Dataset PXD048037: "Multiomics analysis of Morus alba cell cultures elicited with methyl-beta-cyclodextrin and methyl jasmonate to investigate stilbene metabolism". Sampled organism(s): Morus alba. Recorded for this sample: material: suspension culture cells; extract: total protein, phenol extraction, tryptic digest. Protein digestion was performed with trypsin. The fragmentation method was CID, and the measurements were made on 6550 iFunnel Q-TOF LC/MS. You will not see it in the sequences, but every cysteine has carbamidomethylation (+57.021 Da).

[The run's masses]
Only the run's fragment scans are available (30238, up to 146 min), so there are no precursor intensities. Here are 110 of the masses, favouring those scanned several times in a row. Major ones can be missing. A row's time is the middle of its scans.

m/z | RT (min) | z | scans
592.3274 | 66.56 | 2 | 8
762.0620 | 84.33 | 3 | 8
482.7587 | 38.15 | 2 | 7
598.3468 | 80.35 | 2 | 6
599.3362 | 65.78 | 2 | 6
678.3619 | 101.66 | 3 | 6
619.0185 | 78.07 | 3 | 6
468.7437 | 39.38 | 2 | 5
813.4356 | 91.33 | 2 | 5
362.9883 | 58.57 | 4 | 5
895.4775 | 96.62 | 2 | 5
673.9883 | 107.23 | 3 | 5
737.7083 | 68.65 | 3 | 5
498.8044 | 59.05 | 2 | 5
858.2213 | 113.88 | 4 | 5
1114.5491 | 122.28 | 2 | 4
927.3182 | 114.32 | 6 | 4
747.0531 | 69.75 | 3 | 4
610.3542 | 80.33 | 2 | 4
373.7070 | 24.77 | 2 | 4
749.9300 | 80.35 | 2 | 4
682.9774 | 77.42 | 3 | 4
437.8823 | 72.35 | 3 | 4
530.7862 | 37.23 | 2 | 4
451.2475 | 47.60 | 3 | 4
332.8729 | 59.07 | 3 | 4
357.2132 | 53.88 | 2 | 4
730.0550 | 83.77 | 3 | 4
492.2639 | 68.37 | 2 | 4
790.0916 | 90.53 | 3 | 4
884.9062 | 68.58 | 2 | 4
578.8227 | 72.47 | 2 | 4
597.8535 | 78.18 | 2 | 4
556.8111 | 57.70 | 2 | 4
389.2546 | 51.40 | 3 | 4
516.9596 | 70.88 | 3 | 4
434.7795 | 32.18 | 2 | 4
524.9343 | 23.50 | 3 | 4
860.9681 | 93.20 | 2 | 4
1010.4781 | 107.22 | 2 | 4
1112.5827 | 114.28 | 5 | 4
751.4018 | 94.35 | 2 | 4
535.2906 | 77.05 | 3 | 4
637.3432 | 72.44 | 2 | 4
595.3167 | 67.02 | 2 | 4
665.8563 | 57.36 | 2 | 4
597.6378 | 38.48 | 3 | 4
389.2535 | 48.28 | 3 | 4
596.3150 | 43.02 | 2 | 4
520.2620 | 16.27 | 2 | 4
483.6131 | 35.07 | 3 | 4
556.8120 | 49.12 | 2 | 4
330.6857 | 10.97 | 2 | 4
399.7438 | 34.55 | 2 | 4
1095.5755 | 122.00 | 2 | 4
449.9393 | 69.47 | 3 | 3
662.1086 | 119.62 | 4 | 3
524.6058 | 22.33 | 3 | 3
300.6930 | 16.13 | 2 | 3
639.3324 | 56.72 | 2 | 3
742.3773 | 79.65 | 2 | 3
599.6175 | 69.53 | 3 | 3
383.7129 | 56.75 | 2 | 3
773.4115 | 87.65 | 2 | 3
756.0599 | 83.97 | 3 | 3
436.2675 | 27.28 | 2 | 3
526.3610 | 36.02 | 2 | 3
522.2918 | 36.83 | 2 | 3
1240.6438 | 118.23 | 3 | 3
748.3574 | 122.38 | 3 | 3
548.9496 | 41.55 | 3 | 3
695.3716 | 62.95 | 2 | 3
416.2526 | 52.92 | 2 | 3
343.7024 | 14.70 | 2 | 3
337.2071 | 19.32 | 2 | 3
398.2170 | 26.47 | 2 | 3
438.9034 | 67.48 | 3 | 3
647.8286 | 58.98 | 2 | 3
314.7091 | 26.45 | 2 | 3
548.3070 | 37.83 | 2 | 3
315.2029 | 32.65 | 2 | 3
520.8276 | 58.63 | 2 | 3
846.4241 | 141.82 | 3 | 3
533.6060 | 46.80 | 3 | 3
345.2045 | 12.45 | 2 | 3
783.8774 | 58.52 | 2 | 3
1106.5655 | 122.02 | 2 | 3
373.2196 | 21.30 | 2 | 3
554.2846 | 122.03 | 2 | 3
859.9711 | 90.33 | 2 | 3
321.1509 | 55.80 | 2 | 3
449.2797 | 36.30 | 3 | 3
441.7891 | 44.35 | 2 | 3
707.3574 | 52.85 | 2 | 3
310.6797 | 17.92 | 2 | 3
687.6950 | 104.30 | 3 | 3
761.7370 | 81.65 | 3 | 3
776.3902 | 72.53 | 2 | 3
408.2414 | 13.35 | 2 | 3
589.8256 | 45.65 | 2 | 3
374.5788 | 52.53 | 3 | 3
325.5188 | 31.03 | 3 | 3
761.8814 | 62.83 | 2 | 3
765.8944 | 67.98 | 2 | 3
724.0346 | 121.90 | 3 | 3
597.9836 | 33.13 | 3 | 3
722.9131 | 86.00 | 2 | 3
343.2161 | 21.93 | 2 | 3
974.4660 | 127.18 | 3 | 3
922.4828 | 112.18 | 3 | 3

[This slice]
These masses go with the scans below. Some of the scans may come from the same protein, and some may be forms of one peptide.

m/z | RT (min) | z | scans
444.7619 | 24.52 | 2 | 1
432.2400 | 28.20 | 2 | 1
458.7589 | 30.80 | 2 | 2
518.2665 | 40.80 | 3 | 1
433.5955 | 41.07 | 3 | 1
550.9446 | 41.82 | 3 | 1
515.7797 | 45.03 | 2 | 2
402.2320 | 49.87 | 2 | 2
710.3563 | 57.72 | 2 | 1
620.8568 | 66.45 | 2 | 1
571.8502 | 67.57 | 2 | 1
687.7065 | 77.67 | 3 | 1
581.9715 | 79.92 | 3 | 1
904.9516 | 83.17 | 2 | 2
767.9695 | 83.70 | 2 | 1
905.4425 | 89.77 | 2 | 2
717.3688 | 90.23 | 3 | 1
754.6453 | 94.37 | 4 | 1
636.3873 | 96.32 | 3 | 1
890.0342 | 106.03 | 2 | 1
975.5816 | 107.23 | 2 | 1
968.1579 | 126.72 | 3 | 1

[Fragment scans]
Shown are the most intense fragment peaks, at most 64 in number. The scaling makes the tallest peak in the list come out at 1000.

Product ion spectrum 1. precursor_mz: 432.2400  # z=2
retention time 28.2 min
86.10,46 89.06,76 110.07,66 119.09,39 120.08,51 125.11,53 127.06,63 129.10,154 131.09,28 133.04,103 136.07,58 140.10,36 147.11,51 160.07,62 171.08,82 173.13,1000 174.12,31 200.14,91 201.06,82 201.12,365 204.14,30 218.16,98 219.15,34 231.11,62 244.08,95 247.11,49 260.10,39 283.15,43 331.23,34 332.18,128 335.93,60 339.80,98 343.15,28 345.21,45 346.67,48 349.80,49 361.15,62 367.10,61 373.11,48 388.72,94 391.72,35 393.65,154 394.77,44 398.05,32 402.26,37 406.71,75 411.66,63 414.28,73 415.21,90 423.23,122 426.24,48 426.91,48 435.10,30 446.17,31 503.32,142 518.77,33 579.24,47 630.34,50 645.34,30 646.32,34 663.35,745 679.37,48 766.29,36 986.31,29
Sequences that fit:
1) SLCTAIAK (confidence 0.90)
From: Malate dehydrogenase (L484_018688, W9S9W9, Morus notabilis)
Explained peaks:
173.13 → a2
663.35 → y6
201.12 → b2
129.10 → y1-H2O
503.32 → y5
332.18 → y6++
423.23 → precursor-H2O++
133.04 → immonium C(cam)
388.72 → y7++
200.14 → y2-H2O
361.15 → b3
86.10 → immonium L/I
646.32 → b6
331.23 → y3
645.34 → y6-H2O
343.15 → b3-H2O

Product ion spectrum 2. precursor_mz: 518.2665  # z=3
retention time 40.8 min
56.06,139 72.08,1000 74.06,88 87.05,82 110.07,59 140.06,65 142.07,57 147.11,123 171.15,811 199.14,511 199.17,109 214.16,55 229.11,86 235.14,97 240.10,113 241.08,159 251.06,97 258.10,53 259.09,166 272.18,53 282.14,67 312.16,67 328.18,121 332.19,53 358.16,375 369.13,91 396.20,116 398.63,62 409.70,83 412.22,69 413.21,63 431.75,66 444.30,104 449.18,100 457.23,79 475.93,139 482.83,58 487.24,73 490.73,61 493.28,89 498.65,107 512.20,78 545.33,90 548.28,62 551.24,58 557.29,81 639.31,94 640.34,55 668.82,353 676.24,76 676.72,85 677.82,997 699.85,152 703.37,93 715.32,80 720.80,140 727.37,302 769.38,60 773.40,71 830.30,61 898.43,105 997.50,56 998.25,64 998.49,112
Sequences that fit:
1) VVEEVVEEQVEHK (confidence 0.99)
From: Uncharacterized RNA-binding protein (L484_008334, W9S003, Morus notabilis)
Explained peaks:
72.08 → immonium V
677.82 → y11++
171.15 → a2
199.14 → b2
358.16 → VEE internal
668.82 → y11-H2O++
727.37 → y12++
259.09 → EE internal
241.08 → EE-H2O internal
328.18 → b3
898.43 → y7
457.23 → b4
312.16 → y5-NH3++
413.21 → y3
490.73 → y8-NH3++
769.38 → y6
997.50 → y8
640.34 → y5

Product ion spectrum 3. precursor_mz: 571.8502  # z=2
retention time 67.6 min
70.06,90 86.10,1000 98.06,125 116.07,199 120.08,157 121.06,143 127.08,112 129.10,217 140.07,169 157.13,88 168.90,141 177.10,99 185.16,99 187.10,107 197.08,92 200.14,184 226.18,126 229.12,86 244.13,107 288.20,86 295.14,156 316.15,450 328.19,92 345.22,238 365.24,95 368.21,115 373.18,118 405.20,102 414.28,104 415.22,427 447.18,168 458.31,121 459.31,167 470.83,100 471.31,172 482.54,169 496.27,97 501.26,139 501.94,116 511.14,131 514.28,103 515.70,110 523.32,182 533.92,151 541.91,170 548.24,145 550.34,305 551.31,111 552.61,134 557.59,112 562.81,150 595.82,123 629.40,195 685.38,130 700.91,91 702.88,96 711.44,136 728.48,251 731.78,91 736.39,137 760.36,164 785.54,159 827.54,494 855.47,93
Sequences that fit:
1) SDIVVK[Carbamyl]IGLR (confidence 0.90)
From: Acetohydroxy-acid reductoisomerase (L484_004803, W9R9X3, Morus notabilis)
Explained peaks:
86.10 → immonium L/I
827.54 → y7
316.15 → b3
415.22 → b4
728.48 → y6
345.22 → y3
629.40 → y5
711.44 → y6-NH3
685.38 → b6
458.31 → y4
414.28 → y7++
514.28 → b5
470.83 → y8++
328.19 → DIV internal
288.20 → y2

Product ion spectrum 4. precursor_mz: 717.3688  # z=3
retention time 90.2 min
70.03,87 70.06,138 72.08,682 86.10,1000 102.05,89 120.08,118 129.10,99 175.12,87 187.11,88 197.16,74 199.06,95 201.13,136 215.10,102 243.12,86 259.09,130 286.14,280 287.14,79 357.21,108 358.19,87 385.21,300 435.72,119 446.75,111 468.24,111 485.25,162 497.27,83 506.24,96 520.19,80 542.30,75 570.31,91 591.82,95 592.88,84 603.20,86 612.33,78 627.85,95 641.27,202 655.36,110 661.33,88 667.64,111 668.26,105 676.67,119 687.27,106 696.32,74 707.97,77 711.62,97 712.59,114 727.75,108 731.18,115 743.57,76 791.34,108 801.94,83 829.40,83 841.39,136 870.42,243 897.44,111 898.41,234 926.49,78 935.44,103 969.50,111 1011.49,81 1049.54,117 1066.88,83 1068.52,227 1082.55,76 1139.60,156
Sequences that fit:
1) [Carbamyl]-LGKNGVEEVLGLGSLSDYEK (confidence 0.15)
2) LGK[Carbamyl]NGVEEVLGLGSLSDYEK (confidence 0.10)
3) none of these (confidence 0.75)
The doubt is over which residue is modified.
From: Malate dehydrogenase (L484_018688, W9S9W9, Morus notabilis), if the peptide is right
Explained peaks (best match):
86.10 → immonium L/I
72.08 → immonium V
286.14 → GVE internal
870.42 → b8
898.41 → y8
1068.52 → y10
641.27 → y5
485.25 → b9++
1139.60 → b11
841.39 → y7
259.09 → EE internal
435.72 → b8++
969.50 → b9
655.36 → b13++
506.24 → y9++
570.31 → b11++
1011.49 → y9

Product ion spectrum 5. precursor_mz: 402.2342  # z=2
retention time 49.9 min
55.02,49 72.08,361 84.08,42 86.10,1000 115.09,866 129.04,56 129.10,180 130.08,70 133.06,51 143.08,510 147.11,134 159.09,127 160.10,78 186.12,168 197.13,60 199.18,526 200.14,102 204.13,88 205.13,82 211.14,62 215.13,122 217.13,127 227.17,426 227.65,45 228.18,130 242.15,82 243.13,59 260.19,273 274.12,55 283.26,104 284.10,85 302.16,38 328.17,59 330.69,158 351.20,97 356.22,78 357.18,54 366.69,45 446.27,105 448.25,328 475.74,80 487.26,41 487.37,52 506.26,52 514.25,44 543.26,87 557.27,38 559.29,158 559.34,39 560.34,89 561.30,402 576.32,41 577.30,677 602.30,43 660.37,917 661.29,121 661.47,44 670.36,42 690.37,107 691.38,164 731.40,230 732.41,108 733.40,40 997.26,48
Sequences that fit:
1) LLEPFGK (confidence 0.90)
From: Uncharacterized RNA-binding protein (L484_008334, W9S003, Morus notabilis)
Explained peaks:
86.10 → immonium L/I
577.30 → y5
199.18 → a2
227.17 → b2
448.25 → y4
559.29 → y5-H2O
690.37 → y6
351.20 → y3
204.13 → y2
356.22 → b3

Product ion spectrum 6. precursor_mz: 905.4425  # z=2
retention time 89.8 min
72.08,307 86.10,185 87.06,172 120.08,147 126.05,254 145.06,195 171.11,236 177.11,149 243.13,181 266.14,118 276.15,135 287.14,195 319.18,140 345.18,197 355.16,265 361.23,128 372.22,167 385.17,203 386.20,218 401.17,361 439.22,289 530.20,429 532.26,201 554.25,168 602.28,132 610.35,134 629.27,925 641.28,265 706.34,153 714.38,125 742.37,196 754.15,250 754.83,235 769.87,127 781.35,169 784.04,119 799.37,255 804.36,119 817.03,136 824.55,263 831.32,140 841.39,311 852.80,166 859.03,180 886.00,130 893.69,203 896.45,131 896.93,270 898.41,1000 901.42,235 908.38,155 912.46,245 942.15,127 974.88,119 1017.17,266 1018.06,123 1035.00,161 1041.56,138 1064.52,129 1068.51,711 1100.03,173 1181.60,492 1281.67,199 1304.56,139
Sequences that fit:
1) N[Deamidated]GVEEVLGLGSLSDYEK (confidence 0.98)
From: Malate dehydrogenase (L484_018688, W9S9W9, Morus notabilis)
Explained peaks:
898.41 → y8
629.27 → b6
1068.51 → y10
1181.60 → y11
530.20 → b5
401.17 → b4
841.39 → y7
72.08 → immonium V
439.22 → y3
896.93 → precursor-NH3++
641.28 → y5
799.37 → b8
912.46 → b9
345.18 → GSLS internal
742.37 → b7
145.06 → a2
86.10 → immonium L/I
781.35 → b8-H2O
554.25 → y4
896.45 → precursor-H2O++
769.87 → y14++

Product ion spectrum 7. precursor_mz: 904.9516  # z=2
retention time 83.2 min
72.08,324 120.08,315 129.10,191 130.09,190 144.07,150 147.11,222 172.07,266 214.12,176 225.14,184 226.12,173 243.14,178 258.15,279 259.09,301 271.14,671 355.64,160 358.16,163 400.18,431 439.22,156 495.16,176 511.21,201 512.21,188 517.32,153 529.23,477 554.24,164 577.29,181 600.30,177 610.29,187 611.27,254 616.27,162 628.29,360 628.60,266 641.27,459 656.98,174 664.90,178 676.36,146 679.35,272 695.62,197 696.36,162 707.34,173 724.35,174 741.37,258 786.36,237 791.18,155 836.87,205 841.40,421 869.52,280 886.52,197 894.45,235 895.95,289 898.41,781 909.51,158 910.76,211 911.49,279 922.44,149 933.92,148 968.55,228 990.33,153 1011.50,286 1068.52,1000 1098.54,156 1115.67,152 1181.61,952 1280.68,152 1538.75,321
Against scan 6, the neutral mass is about 0.98 Da lighter. Recurring here: scan 6's y3, y4, y5, y7, y8, y10 and y11. Shifted by that mass: that scan's b4 to 400.18, b5 to 529.23, b6 to 628.29, b7 to 741.37, b9 to 911.49.
Sequences that fit:
1) NGVEEVLGLGSLSDYEK (confidence 0.99)
From: Malate dehydrogenase (L484_018688, W9S9W9, Morus notabilis)
Explained peaks:
1068.52 → y10
1181.61 → y11
898.41 → y8
271.14 → b3
529.23 → b5
641.27 → y5
400.18 → b4
841.40 → y7
628.29 → b6
72.08 → immonium V
1538.75 → y14
259.09 → EE internal
895.95 → precursor-H2O++
1011.50 → y9
258.15 → y2-H2O
911.49 → b9
172.07 → b2
741.37 → b7
611.27 → b6-NH3
894.45 → b9-NH3
511.21 → b5-H2O
130.09 → y1-NH3
512.21 → b5-NH3
610.29 → b6-H2O
243.14 → a3
600.30 → a6
724.35 → b7-NH3
554.24 → y4
358.16 → VEE internal
696.36 → y13-H2O++
439.22 → y3
1280.68 → y12
144.07 → a2

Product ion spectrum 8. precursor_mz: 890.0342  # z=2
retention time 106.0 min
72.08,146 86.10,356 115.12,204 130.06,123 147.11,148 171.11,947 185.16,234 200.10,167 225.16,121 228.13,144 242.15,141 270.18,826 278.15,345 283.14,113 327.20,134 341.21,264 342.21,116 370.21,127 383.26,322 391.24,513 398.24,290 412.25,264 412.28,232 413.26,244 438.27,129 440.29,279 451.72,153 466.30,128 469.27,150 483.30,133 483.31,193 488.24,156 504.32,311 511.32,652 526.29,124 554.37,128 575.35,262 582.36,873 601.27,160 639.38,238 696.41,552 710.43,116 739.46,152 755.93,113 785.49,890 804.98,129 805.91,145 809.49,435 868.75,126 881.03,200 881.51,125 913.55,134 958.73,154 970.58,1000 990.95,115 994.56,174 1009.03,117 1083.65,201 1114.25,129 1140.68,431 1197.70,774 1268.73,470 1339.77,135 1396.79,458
Sequences that fit:
1) VAVLGAAGGIGQPLALLMK (confidence 0.99)
From: Malate dehydrogenase (L484_018688, W9S9W9, Morus notabilis)
Explained peaks:
970.58 → y9
171.11 → b2
785.49 → y7
582.36 → b7
270.18 → b3
1197.70 → y12
511.32 → b6
696.41 → b9
391.24 → y3
1268.73 → y13
1396.79 → y15
809.49 → b10
1140.68 → y11
86.10 → immonium L/I
278.15 → y2
383.26 → b4
504.32 → y4
440.29 → b5
341.21 → AVLG internal
575.35 → y5
639.38 → b8
1083.65 → y10
881.03 → precursor-H2O++
994.56 → b12
147.11 → y1
72.08 → immonium V
228.13 → GGI internal
242.15 → LGA internal
1339.77 → y14
913.55 → y8
804.98 → y17++
554.37 → a7
881.51 → precursor-NH3++
283.14 → GQP internal

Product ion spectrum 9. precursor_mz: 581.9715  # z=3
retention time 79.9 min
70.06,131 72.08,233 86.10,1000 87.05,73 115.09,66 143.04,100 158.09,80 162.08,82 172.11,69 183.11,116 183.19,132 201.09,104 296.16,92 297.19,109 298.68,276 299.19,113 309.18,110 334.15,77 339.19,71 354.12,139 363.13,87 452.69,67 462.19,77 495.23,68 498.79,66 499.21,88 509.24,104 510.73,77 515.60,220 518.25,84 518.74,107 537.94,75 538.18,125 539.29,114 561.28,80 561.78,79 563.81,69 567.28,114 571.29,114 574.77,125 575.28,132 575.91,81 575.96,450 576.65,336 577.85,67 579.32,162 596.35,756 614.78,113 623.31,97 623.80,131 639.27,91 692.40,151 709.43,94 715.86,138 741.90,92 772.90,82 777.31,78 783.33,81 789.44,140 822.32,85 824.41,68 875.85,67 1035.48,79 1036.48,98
Sequences that fit:
1) EALEGADVVIIPAGVPR + a calcium ion in place of two protons (+37.947 Da) (site open) (confidence 0.35)
2) none of these (confidence 0.65)
From: Malate dehydrogenase (L484_018688, W9S9W9, Morus notabilis), if the peptide is right
Explained peaks:
86.10 → immonium L/I
596.35 → y6
575.96 → precursor-H2O+++
298.68 → y6++
72.08 → immonium V
579.32 → y6-NH3
692.40 → y7-NH3
715.86 → y14++
70.06 → immonium P
538.18 → b5
201.09 → b2
1036.48 → b10 isotope
709.43 → y7
296.16 → b3-H2O
158.09 → y1-NH3
1035.48 → b10

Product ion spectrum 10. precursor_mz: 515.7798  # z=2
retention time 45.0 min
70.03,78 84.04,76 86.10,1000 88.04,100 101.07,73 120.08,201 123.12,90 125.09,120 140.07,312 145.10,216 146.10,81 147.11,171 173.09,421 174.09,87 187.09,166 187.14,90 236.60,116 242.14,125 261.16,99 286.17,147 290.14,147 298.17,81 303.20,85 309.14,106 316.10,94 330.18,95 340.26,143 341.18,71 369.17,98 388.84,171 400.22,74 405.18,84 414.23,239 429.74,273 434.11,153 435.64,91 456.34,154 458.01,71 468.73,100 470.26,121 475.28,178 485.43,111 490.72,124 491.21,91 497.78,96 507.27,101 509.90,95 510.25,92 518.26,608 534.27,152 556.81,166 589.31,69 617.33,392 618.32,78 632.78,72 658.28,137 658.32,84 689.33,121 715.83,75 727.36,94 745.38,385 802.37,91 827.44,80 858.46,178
Sequences that fit:
1) TALQVLDDR (confidence 0.99)
From: VWFA domain-containing protein (L484_023908, W9R5A0, Morus notabilis)
Explained peaks:
86.10 → immonium L/I
518.26 → y4
173.09 → b2
617.33 → y5
745.38 → y6
429.74 → y7++
414.23 → b4
145.10 → a2
858.46 → y7
286.17 → b3
290.14 → y2
507.27 → precursor-NH3++
88.04 → immonium D
405.18 → y3
84.04 → immonium Q-NH3

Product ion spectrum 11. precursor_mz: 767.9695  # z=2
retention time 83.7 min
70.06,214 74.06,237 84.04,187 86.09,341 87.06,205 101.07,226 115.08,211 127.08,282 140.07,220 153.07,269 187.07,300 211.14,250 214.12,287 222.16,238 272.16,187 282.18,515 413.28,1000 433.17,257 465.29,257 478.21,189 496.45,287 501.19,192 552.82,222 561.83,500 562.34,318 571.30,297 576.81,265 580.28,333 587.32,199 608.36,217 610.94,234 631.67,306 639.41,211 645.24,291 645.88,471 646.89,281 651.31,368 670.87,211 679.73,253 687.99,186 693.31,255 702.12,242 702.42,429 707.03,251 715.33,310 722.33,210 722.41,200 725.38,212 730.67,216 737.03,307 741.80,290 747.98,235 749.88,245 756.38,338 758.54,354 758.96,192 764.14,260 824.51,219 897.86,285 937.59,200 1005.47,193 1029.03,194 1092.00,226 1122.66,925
Sequences that fit:
1) KVAVLGAAGGIGQPLAL (confidence 0.45)
2) none of these (confidence 0.55)
From: Malate dehydrogenase (L484_018688, W9S9W9, Morus notabilis), if the peptide is right
Explained peaks:
413.28 → y4
1122.66 → b13
282.18 → b3-NH3
561.83 → b13++
702.42 → b16++
86.09 → immonium L/I
211.14 → b2-NH3
101.07 → immonium Q
824.51 → b10
70.06 → immonium P
639.41 → b7
937.59 → b11
758.96 → precursor-H2O++
84.04 → immonium Q-NH3

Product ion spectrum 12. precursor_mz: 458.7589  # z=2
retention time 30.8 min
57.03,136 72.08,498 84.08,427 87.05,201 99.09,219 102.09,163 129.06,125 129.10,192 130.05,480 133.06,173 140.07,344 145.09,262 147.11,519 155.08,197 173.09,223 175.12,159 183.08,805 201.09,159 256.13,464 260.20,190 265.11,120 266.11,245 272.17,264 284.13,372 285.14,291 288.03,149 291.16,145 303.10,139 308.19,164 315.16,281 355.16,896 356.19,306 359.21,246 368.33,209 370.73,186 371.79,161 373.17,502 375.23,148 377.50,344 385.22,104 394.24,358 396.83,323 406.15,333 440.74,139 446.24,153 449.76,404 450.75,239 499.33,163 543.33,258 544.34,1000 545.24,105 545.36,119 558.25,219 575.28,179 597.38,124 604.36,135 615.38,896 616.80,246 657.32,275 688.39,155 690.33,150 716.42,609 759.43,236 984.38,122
Sequences that fit:
1) [Formyl]-TATAGQVIK (confidence 0.90)
From: Alcohol dehydrogenase 1 (L484_000865, W9SL73, Morus notabilis)
Explained peaks:
544.34 → y5
355.16 → b4-H2O
615.38 → y6
183.08 → b2-H2O
716.42 → y7
147.11 → y1
373.17 → b4
72.08 → immonium V
130.05 → b1
84.08 → immonium K-NH3
449.76 → precursor-H2O++
284.13 → b3-H2O
394.24 → y8++
657.32 → b7
173.09 → a2
558.25 → b6
129.10 → y1-H2O
260.20 → y2
308.19 → y6++
129.06 → AG internal
385.22 → y8-H2O++

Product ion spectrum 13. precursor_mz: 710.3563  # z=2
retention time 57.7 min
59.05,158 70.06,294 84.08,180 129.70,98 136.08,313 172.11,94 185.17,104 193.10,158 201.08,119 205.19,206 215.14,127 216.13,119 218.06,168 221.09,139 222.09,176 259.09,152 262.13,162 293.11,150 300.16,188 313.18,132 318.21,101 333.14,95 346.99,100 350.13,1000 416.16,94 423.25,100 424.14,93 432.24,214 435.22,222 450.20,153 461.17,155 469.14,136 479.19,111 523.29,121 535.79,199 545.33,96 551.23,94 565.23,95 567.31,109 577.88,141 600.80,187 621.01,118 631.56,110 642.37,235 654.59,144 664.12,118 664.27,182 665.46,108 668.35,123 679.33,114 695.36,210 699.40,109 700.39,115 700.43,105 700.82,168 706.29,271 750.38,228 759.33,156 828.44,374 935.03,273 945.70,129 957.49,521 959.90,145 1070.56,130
Sequences that fit:
1) YGEIEEGPLGLDK (confidence 0.99)
From: Uncharacterized RNA-binding protein (L484_008334, W9S003, Morus notabilis)
Explained peaks:
350.13 → b3
957.49 → y9
828.44 → y8
136.08 → immonium Y
70.06 → immonium P
432.24 → y4
535.79 → y10++
193.10 → a2
313.18 → y6-NH3++
1070.56 → y10
699.40 → y7
545.33 → y5

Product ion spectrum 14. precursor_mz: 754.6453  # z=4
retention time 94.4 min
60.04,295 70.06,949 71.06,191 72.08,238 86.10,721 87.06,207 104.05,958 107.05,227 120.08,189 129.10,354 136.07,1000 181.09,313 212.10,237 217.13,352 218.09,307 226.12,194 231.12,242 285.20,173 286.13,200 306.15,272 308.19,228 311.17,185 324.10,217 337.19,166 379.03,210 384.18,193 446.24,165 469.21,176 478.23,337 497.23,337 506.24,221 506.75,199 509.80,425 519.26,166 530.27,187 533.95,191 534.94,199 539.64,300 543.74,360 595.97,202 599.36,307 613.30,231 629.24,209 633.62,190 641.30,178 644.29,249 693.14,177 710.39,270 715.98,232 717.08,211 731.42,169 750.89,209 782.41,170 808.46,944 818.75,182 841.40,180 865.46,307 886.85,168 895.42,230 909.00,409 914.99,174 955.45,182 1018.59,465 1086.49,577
Sequences that fit:
1) YCPHALVNMISNPVNSTVPIASEVFKK (confidence 0.90)
From: Malate dehydrogenase (L484_018688, W9S9W9, Morus notabilis)
Explained peaks:
136.07 → immonium Y
104.05 → immonium M
70.06 → immonium P
808.46 → y7
86.10 → immonium L/I
1086.49 → b9
1018.59 → y9
509.80 → y9++
909.00 → y17++
543.74 → b9++
478.23 → b8++
865.46 → y16++
60.04 → immonium S
710.39 → y13++
72.08 → immonium V
212.10 → NP internal
324.10 → b2
629.24 → b5
120.08 → immonium F
311.17 → NPV internal
955.45 → b8
841.40 → b7

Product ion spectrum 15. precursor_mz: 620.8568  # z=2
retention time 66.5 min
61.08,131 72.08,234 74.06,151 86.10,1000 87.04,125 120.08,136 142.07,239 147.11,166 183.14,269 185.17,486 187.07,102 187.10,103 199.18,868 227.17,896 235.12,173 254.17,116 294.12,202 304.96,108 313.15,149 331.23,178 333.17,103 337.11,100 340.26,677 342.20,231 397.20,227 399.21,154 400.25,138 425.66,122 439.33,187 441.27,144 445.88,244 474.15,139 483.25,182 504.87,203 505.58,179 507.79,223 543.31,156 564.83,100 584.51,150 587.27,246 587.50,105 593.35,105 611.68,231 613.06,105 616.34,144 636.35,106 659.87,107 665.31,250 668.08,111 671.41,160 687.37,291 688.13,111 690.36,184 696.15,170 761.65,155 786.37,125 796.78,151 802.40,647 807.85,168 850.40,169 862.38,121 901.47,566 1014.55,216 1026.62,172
Sequences that fit:
1) LLLVDGSPIGEK (confidence 0.90)
From: Large ribosomal subunit protein uL4m (L484_014155, W9R977, Morus notabilis)
Explained peaks:
86.10 → immonium L/I
227.17 → b2
199.18 → a2
340.26 → b3
802.40 → y8
901.47 → y9
687.37 → y7
72.08 → immonium V
1014.55 → y10
439.33 → b4
147.11 → y1
543.31 → y5
333.17 → y3
187.07 → GE internal

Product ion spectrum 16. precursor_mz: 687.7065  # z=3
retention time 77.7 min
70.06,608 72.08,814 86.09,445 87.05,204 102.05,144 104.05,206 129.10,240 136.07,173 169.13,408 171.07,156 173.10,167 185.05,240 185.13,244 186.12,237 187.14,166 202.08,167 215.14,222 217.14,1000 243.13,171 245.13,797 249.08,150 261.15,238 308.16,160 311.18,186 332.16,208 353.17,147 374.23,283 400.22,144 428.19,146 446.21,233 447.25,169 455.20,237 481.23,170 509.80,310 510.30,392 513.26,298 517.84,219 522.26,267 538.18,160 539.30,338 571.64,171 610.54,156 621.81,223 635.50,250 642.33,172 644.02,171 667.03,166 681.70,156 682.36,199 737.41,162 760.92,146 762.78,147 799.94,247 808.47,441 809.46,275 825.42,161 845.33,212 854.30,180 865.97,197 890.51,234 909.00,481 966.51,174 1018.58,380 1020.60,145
Relative to scan 14, the neutral mass is about 954.45 Da lighter. Shared peaks include that scan's y7, y9, y9++ and y17++.
Sequences that fit:
1) MISNPVNSTVPIASEVFKK (confidence 0.70)
2) none of these (confidence 0.30)
From: Malate dehydrogenase (L484_018688, W9S9W9, Morus notabilis), if the peptide is right
Explained peaks:
217.14 → a2
72.08 → immonium V
245.13 → b2
70.06 → immonium P
909.00 → y17++
86.09 → immonium L/I
808.47 → y7
510.30 → y9++ isotope
1018.58 → y9
509.80 → y9++
799.94 → y15-NH3++
446.21 → b4
104.05 → immonium M
642.33 → b6
737.41 → y6
681.70 → precursor-H2O+++
428.19 → b4-H2O

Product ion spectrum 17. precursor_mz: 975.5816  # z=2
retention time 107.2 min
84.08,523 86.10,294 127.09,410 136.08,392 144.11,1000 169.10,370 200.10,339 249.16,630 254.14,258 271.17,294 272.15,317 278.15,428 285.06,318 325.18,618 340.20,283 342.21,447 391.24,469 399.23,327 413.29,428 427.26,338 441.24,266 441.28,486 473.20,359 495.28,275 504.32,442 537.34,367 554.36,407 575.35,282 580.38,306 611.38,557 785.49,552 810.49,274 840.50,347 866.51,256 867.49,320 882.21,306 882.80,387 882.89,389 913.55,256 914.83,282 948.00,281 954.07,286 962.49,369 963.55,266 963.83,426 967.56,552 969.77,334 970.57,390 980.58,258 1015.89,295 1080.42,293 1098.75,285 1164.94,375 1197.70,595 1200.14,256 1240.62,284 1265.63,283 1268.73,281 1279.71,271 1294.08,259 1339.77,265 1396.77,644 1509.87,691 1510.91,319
Relative to scan 8, this peptide measures about 171.09 Da heavier. Shared peaks include scan 8's y5, y7, y8, y9, y12, y13, y14 and y15. Shifted by that mass: that scan's b2 to 342.21 (b3 here), b3 to 441.28 (b4 here), b4 to 554.36 (b5 here), b5 to 611.38 (b6 here), b8 to 810.49 (b9 here).
Sequences that fit:
1) K[Carbamyl]VAVLGAAGGIGQPLALLMK (confidence 0.75)
2) [Carbamyl]-KVAVLGAAGGIGQPLALLMK (confidence 0.15)
The doubt is over which residue is modified.
From: Malate dehydrogenase (L484_018688, W9S9W9, Morus notabilis)
Explained peaks (best match):
144.11 → a1
1509.87 → y16
1396.77 → y15
325.18 → b3-NH3
1197.70 → y12
611.38 → b6
785.49 → y7
441.28 → b4
391.24 → y3
342.21 → b3
504.32 → y4
413.29 → a4
278.15 → y2
554.36 → b5
970.57 → y9
537.34 → b5-NH3
840.50 → y18++
200.10 → GAA internal
867.49 → b10
271.17 → b2
86.10 → immonium L/I
575.35 → y5
1268.73 → y13
810.49 → b9
963.55 → b11-NH3
1339.77 → y14
980.58 → b11
254.14 → b2-NH3
913.55 → y8

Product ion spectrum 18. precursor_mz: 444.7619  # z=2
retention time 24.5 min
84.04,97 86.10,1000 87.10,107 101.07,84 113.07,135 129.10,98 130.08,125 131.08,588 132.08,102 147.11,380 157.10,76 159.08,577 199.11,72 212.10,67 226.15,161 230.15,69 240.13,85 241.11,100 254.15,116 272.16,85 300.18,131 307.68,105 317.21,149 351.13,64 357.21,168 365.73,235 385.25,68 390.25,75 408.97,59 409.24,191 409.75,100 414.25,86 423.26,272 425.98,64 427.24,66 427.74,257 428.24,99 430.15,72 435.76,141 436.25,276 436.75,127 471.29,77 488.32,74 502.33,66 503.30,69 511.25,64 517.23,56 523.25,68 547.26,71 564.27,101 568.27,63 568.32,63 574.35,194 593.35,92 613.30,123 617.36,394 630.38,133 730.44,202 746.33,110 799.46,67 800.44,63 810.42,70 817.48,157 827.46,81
Sequences that fit:
1) ASIEK[Carbamyl]GIK (confidence 0.90)
From: Malate dehydrogenase (L484_018688, W9S9W9, Morus notabilis)
Explained peaks:
86.10 → immonium L/I
131.08 → a2
159.08 → b2
617.36 → y5
147.11 → y1
436.25 → precursor-NH3++
365.73 → y6++
730.44 → y6
409.24 → y7++
357.21 → y6-NH3++
817.48 → y7
317.21 → y3
435.76 → precursor-H2O++
300.18 → y5-H2O++
254.15 → b3-H2O
87.10 → immonium L/I isotope
129.10 → y1-H2O
84.04 → immonium E-H2O
272.16 → b3
471.29 → y4-NH3
488.32 → y4
799.46 → y7-H2O
800.44 → y7-NH3

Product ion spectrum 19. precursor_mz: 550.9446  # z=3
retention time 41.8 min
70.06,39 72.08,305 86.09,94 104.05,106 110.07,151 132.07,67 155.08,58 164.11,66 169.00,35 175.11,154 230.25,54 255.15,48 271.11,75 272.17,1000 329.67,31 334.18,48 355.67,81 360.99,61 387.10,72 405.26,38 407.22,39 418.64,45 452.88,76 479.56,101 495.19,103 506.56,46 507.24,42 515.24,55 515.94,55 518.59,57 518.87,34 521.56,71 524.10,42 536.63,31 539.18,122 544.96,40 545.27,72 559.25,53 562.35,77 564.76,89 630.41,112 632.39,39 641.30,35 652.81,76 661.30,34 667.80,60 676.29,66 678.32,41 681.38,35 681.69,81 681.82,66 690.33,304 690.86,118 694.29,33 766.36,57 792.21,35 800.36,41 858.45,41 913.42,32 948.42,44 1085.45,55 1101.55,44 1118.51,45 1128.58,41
Sequences that fit:
1) VPVHTFGFGANHDPR (confidence 0.90)
From: VWFA domain-containing protein (L484_023908, W9R5A0, Morus notabilis)
Explained peaks:
272.17 → y2
72.08 → immonium V
690.33 → b13++
110.07 → immonium H
545.27 → precursor-NH3+++
681.82 → b13-NH3++
766.36 → y7
559.25 → y10++
255.15 → y2-NH3
678.32 → y12++
681.38 → b6
913.42 → y8

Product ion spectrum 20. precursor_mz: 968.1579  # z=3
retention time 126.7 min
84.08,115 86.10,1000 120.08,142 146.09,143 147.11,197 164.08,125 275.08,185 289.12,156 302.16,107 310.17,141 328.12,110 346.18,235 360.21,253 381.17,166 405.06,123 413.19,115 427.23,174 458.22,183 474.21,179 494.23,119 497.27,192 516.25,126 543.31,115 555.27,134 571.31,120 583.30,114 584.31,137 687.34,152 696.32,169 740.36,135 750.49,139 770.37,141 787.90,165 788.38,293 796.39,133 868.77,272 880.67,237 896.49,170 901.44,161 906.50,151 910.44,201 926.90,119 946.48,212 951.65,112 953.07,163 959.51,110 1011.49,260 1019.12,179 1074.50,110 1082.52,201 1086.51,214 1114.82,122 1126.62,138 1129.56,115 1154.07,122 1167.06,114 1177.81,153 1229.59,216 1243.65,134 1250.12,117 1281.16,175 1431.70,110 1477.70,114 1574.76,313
Sequences that fit:
1) ATDVALGWSVALGSPFTFATTLEQEYK (confidence 0.90)
From: Acetohydroxy-acid reductoisomerase (L484_004803, W9R9X3, Morus notabilis)
Explained peaks:
86.10 → immonium L/I
1574.76 → y13
1011.49 → y8
1229.59 → y10
910.44 → y7
1082.52 → y9
147.11 → y1
458.22 → b5
696.32 → y5
787.90 → y13++
901.44 → b9
120.08 → immonium F
310.17 → y2
796.39 → b8-H2O
571.31 → b6
1250.12 → y23-NH3++
1129.56 → y20-NH3++
543.31 → a6
1477.70 → y12

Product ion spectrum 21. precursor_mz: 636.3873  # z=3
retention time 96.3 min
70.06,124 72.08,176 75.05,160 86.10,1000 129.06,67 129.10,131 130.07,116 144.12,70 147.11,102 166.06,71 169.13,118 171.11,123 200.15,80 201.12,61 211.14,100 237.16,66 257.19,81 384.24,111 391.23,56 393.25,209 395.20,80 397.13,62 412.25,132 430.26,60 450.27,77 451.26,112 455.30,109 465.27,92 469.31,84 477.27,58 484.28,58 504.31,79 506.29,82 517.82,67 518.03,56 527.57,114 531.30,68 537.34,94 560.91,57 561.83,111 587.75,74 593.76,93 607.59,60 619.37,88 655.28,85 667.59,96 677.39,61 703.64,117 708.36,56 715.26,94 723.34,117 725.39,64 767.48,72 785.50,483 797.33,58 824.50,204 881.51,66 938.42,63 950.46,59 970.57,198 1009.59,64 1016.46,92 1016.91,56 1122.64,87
Against scan 8, the neutral mass is about 128.09 Da heavier. The peaks in common include scan 8's y1, y3, y4, y7 and y9. Moved by the same mass: that scan's b8 to 767.48 (b9 here), b9 to 824.50 (b10 here).
Sequences that fit:
1) KVAVLGAAGGIGQPLALLMK (confidence 0.90)
From: Malate dehydrogenase (L484_018688, W9S9W9, Morus notabilis)
Explained peaks:
86.10 → immonium L/I
785.50 → y7
393.25 → y7++
824.50 → b10
970.57 → y9
72.08 → immonium V
129.10 → y1-H2O
70.06 → immonium P
384.24 → b9++
561.83 → b13++
147.11 → y1
211.14 → b2-NH3
504.31 → y4
767.48 → b9
129.06 → GA internal
881.51 → y19-NH3++
477.27 → y9-NH3++
391.23 → y3

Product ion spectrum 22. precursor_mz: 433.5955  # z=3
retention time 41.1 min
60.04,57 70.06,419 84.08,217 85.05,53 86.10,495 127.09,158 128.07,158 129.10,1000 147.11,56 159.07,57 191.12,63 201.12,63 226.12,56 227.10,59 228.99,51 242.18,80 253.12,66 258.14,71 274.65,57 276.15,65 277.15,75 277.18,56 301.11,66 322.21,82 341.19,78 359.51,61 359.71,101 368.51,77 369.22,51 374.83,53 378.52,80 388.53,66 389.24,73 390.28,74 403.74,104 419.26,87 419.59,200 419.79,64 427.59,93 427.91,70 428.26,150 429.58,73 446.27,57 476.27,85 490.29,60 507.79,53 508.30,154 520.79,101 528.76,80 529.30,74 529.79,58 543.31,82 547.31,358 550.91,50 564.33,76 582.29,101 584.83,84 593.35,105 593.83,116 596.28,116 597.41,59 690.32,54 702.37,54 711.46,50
Sequences that fit:
1) LKPELK[Carbamyl]ASIEK (confidence 0.85)
2) none of these (confidence 0.15)
From: Malate dehydrogenase (L484_018688, W9S9W9, Morus notabilis)
Explained peaks:
129.10 → y1-H2O
86.10 → immonium L/I
70.06 → immonium P
547.31 → y5
84.08 → immonium K-NH3
593.35 → y10++
403.74 → b7-NH3++
520.79 → y9-NH3++
359.71 → y6++
427.59 → precursor-H2O+++
476.27 → y4
584.83 → y10-NH3++
322.21 → b3-NH3
242.18 → b2
564.33 → b5-NH3
529.30 → y9++
389.24 → y3
258.14 → y2-H2O
427.91 → precursor-NH3+++
276.15 → y2
60.04 → immonium S
147.11 → y1

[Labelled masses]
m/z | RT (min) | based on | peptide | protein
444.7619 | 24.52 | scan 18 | ASIEK[Carbamyl]GIK | Malate dehydrogenase (W9S9W9)
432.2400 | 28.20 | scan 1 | SLCTAIAK | Malate dehydrogenase (W9S9W9)
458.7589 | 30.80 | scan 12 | [Formyl]-TATAGQVIK | Alcohol dehydrogenase 1 (W9SL73)
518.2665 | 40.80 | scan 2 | VVEEVVEEQVEHK | Uncharacterized RNA-binding protein (W9S003)
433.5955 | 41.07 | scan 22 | LKPELK[Carbamyl]ASIEK | Malate dehydrogenase (W9S9W9)
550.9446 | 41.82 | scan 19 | VPVHTFGFGANHDPR | VWFA domain-containing protein (W9R5A0)
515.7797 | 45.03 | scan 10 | TALQVLDDR | VWFA domain-containing protein (W9R5A0)
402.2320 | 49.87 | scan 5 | LLEPFGK | Uncharacterized RNA-binding protein (W9S003)
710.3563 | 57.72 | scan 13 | YGEIEEGPLGLDK | Uncharacterized RNA-binding protein (W9S003)
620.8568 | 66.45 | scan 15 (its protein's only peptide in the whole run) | LLLVDGSPIGEK | Large ribosomal subunit protein uL4m (W9R977) (rests on one peptide)
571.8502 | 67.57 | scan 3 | SDIVVK[Carbamyl]IGLR | Acetohydroxy-acid reductoisomerase (W9R9X3)
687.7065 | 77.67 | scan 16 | MISNPVNSTVPIASEVFKK (uncertain) | Malate dehydrogenase (W9S9W9), if the peptide is right
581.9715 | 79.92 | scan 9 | EALEGADVVIIPAGVPR, carrying a calcium ion in place of two protons (+37.947 Da) at an undetermined site (only a guess) | Malate dehydrogenase (W9S9W9), if the peptide is right
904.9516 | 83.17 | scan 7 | NGVEEVLGLGSLSDYEK | Malate dehydrogenase (W9S9W9)
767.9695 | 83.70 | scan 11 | KVAVLGAAGGIGQPLAL (only a guess) | Malate dehydrogenase (W9S9W9), if the peptide is right
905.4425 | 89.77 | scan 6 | N[Deamidated]GVEEVLGLGSLSDYEK | Malate dehydrogenase (W9S9W9)
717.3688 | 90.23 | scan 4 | [Carbamyl]-LGKNGVEEVLGLGSLSDYEK (only a guess) | Malate dehydrogenase (W9S9W9), if the peptide is right
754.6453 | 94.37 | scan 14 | YCPHALVNMISNPVNSTVPIASEVFKK | Malate dehydrogenase (W9S9W9)
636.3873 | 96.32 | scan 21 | KVAVLGAAGGIGQPLALLMK | Malate dehydrogenase (W9S9W9)
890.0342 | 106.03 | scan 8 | VAVLGAAGGIGQPLALLMK | Malate dehydrogenase (W9S9W9)
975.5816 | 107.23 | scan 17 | K[Carbamyl]VAVLGAAGGIGQPLALLMK (site uncertain) | Malate dehydrogenase (W9S9W9)
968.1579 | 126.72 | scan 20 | ATDVALGWSVALGSPFTFATTLEQEYK | Acetohydroxy-acid reductoisomerase (W9R9X3)

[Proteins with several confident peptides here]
- Scans 1, 6, 7, 8, 14, 17, 18, 21 and 22: 7 peptides of Malate dehydrogenase (L484_018688, W9S9W9, Morus notabilis). These scans cover residues 38-57, 135-169, 309-325 and 331-344 of its 349 residues. Scans 4, 9, 11 and 16 may belong here too.
- Scans 2, 5 and 13: 3 peptides of Uncharacterized RNA-binding protein (L484_008334, W9S003, Morus notabilis). These scans cover residues 26-38, 118-124 and 277-289 of its 483 residues.
- Scans 3 and 20: 2 peptides of Acetohydroxy-acid reductoisomerase (L484_004803, W9R9X3, Morus notabilis). These scans cover residues 139-148 and 273-299 of its 427 residues.
- Scans 10 and 19: 2 peptides of VWFA domain-containing protein (L484_023908, W9R5A0, Morus notabilis). These scans cover residues 150-158 and 189-203 of its 524 residues.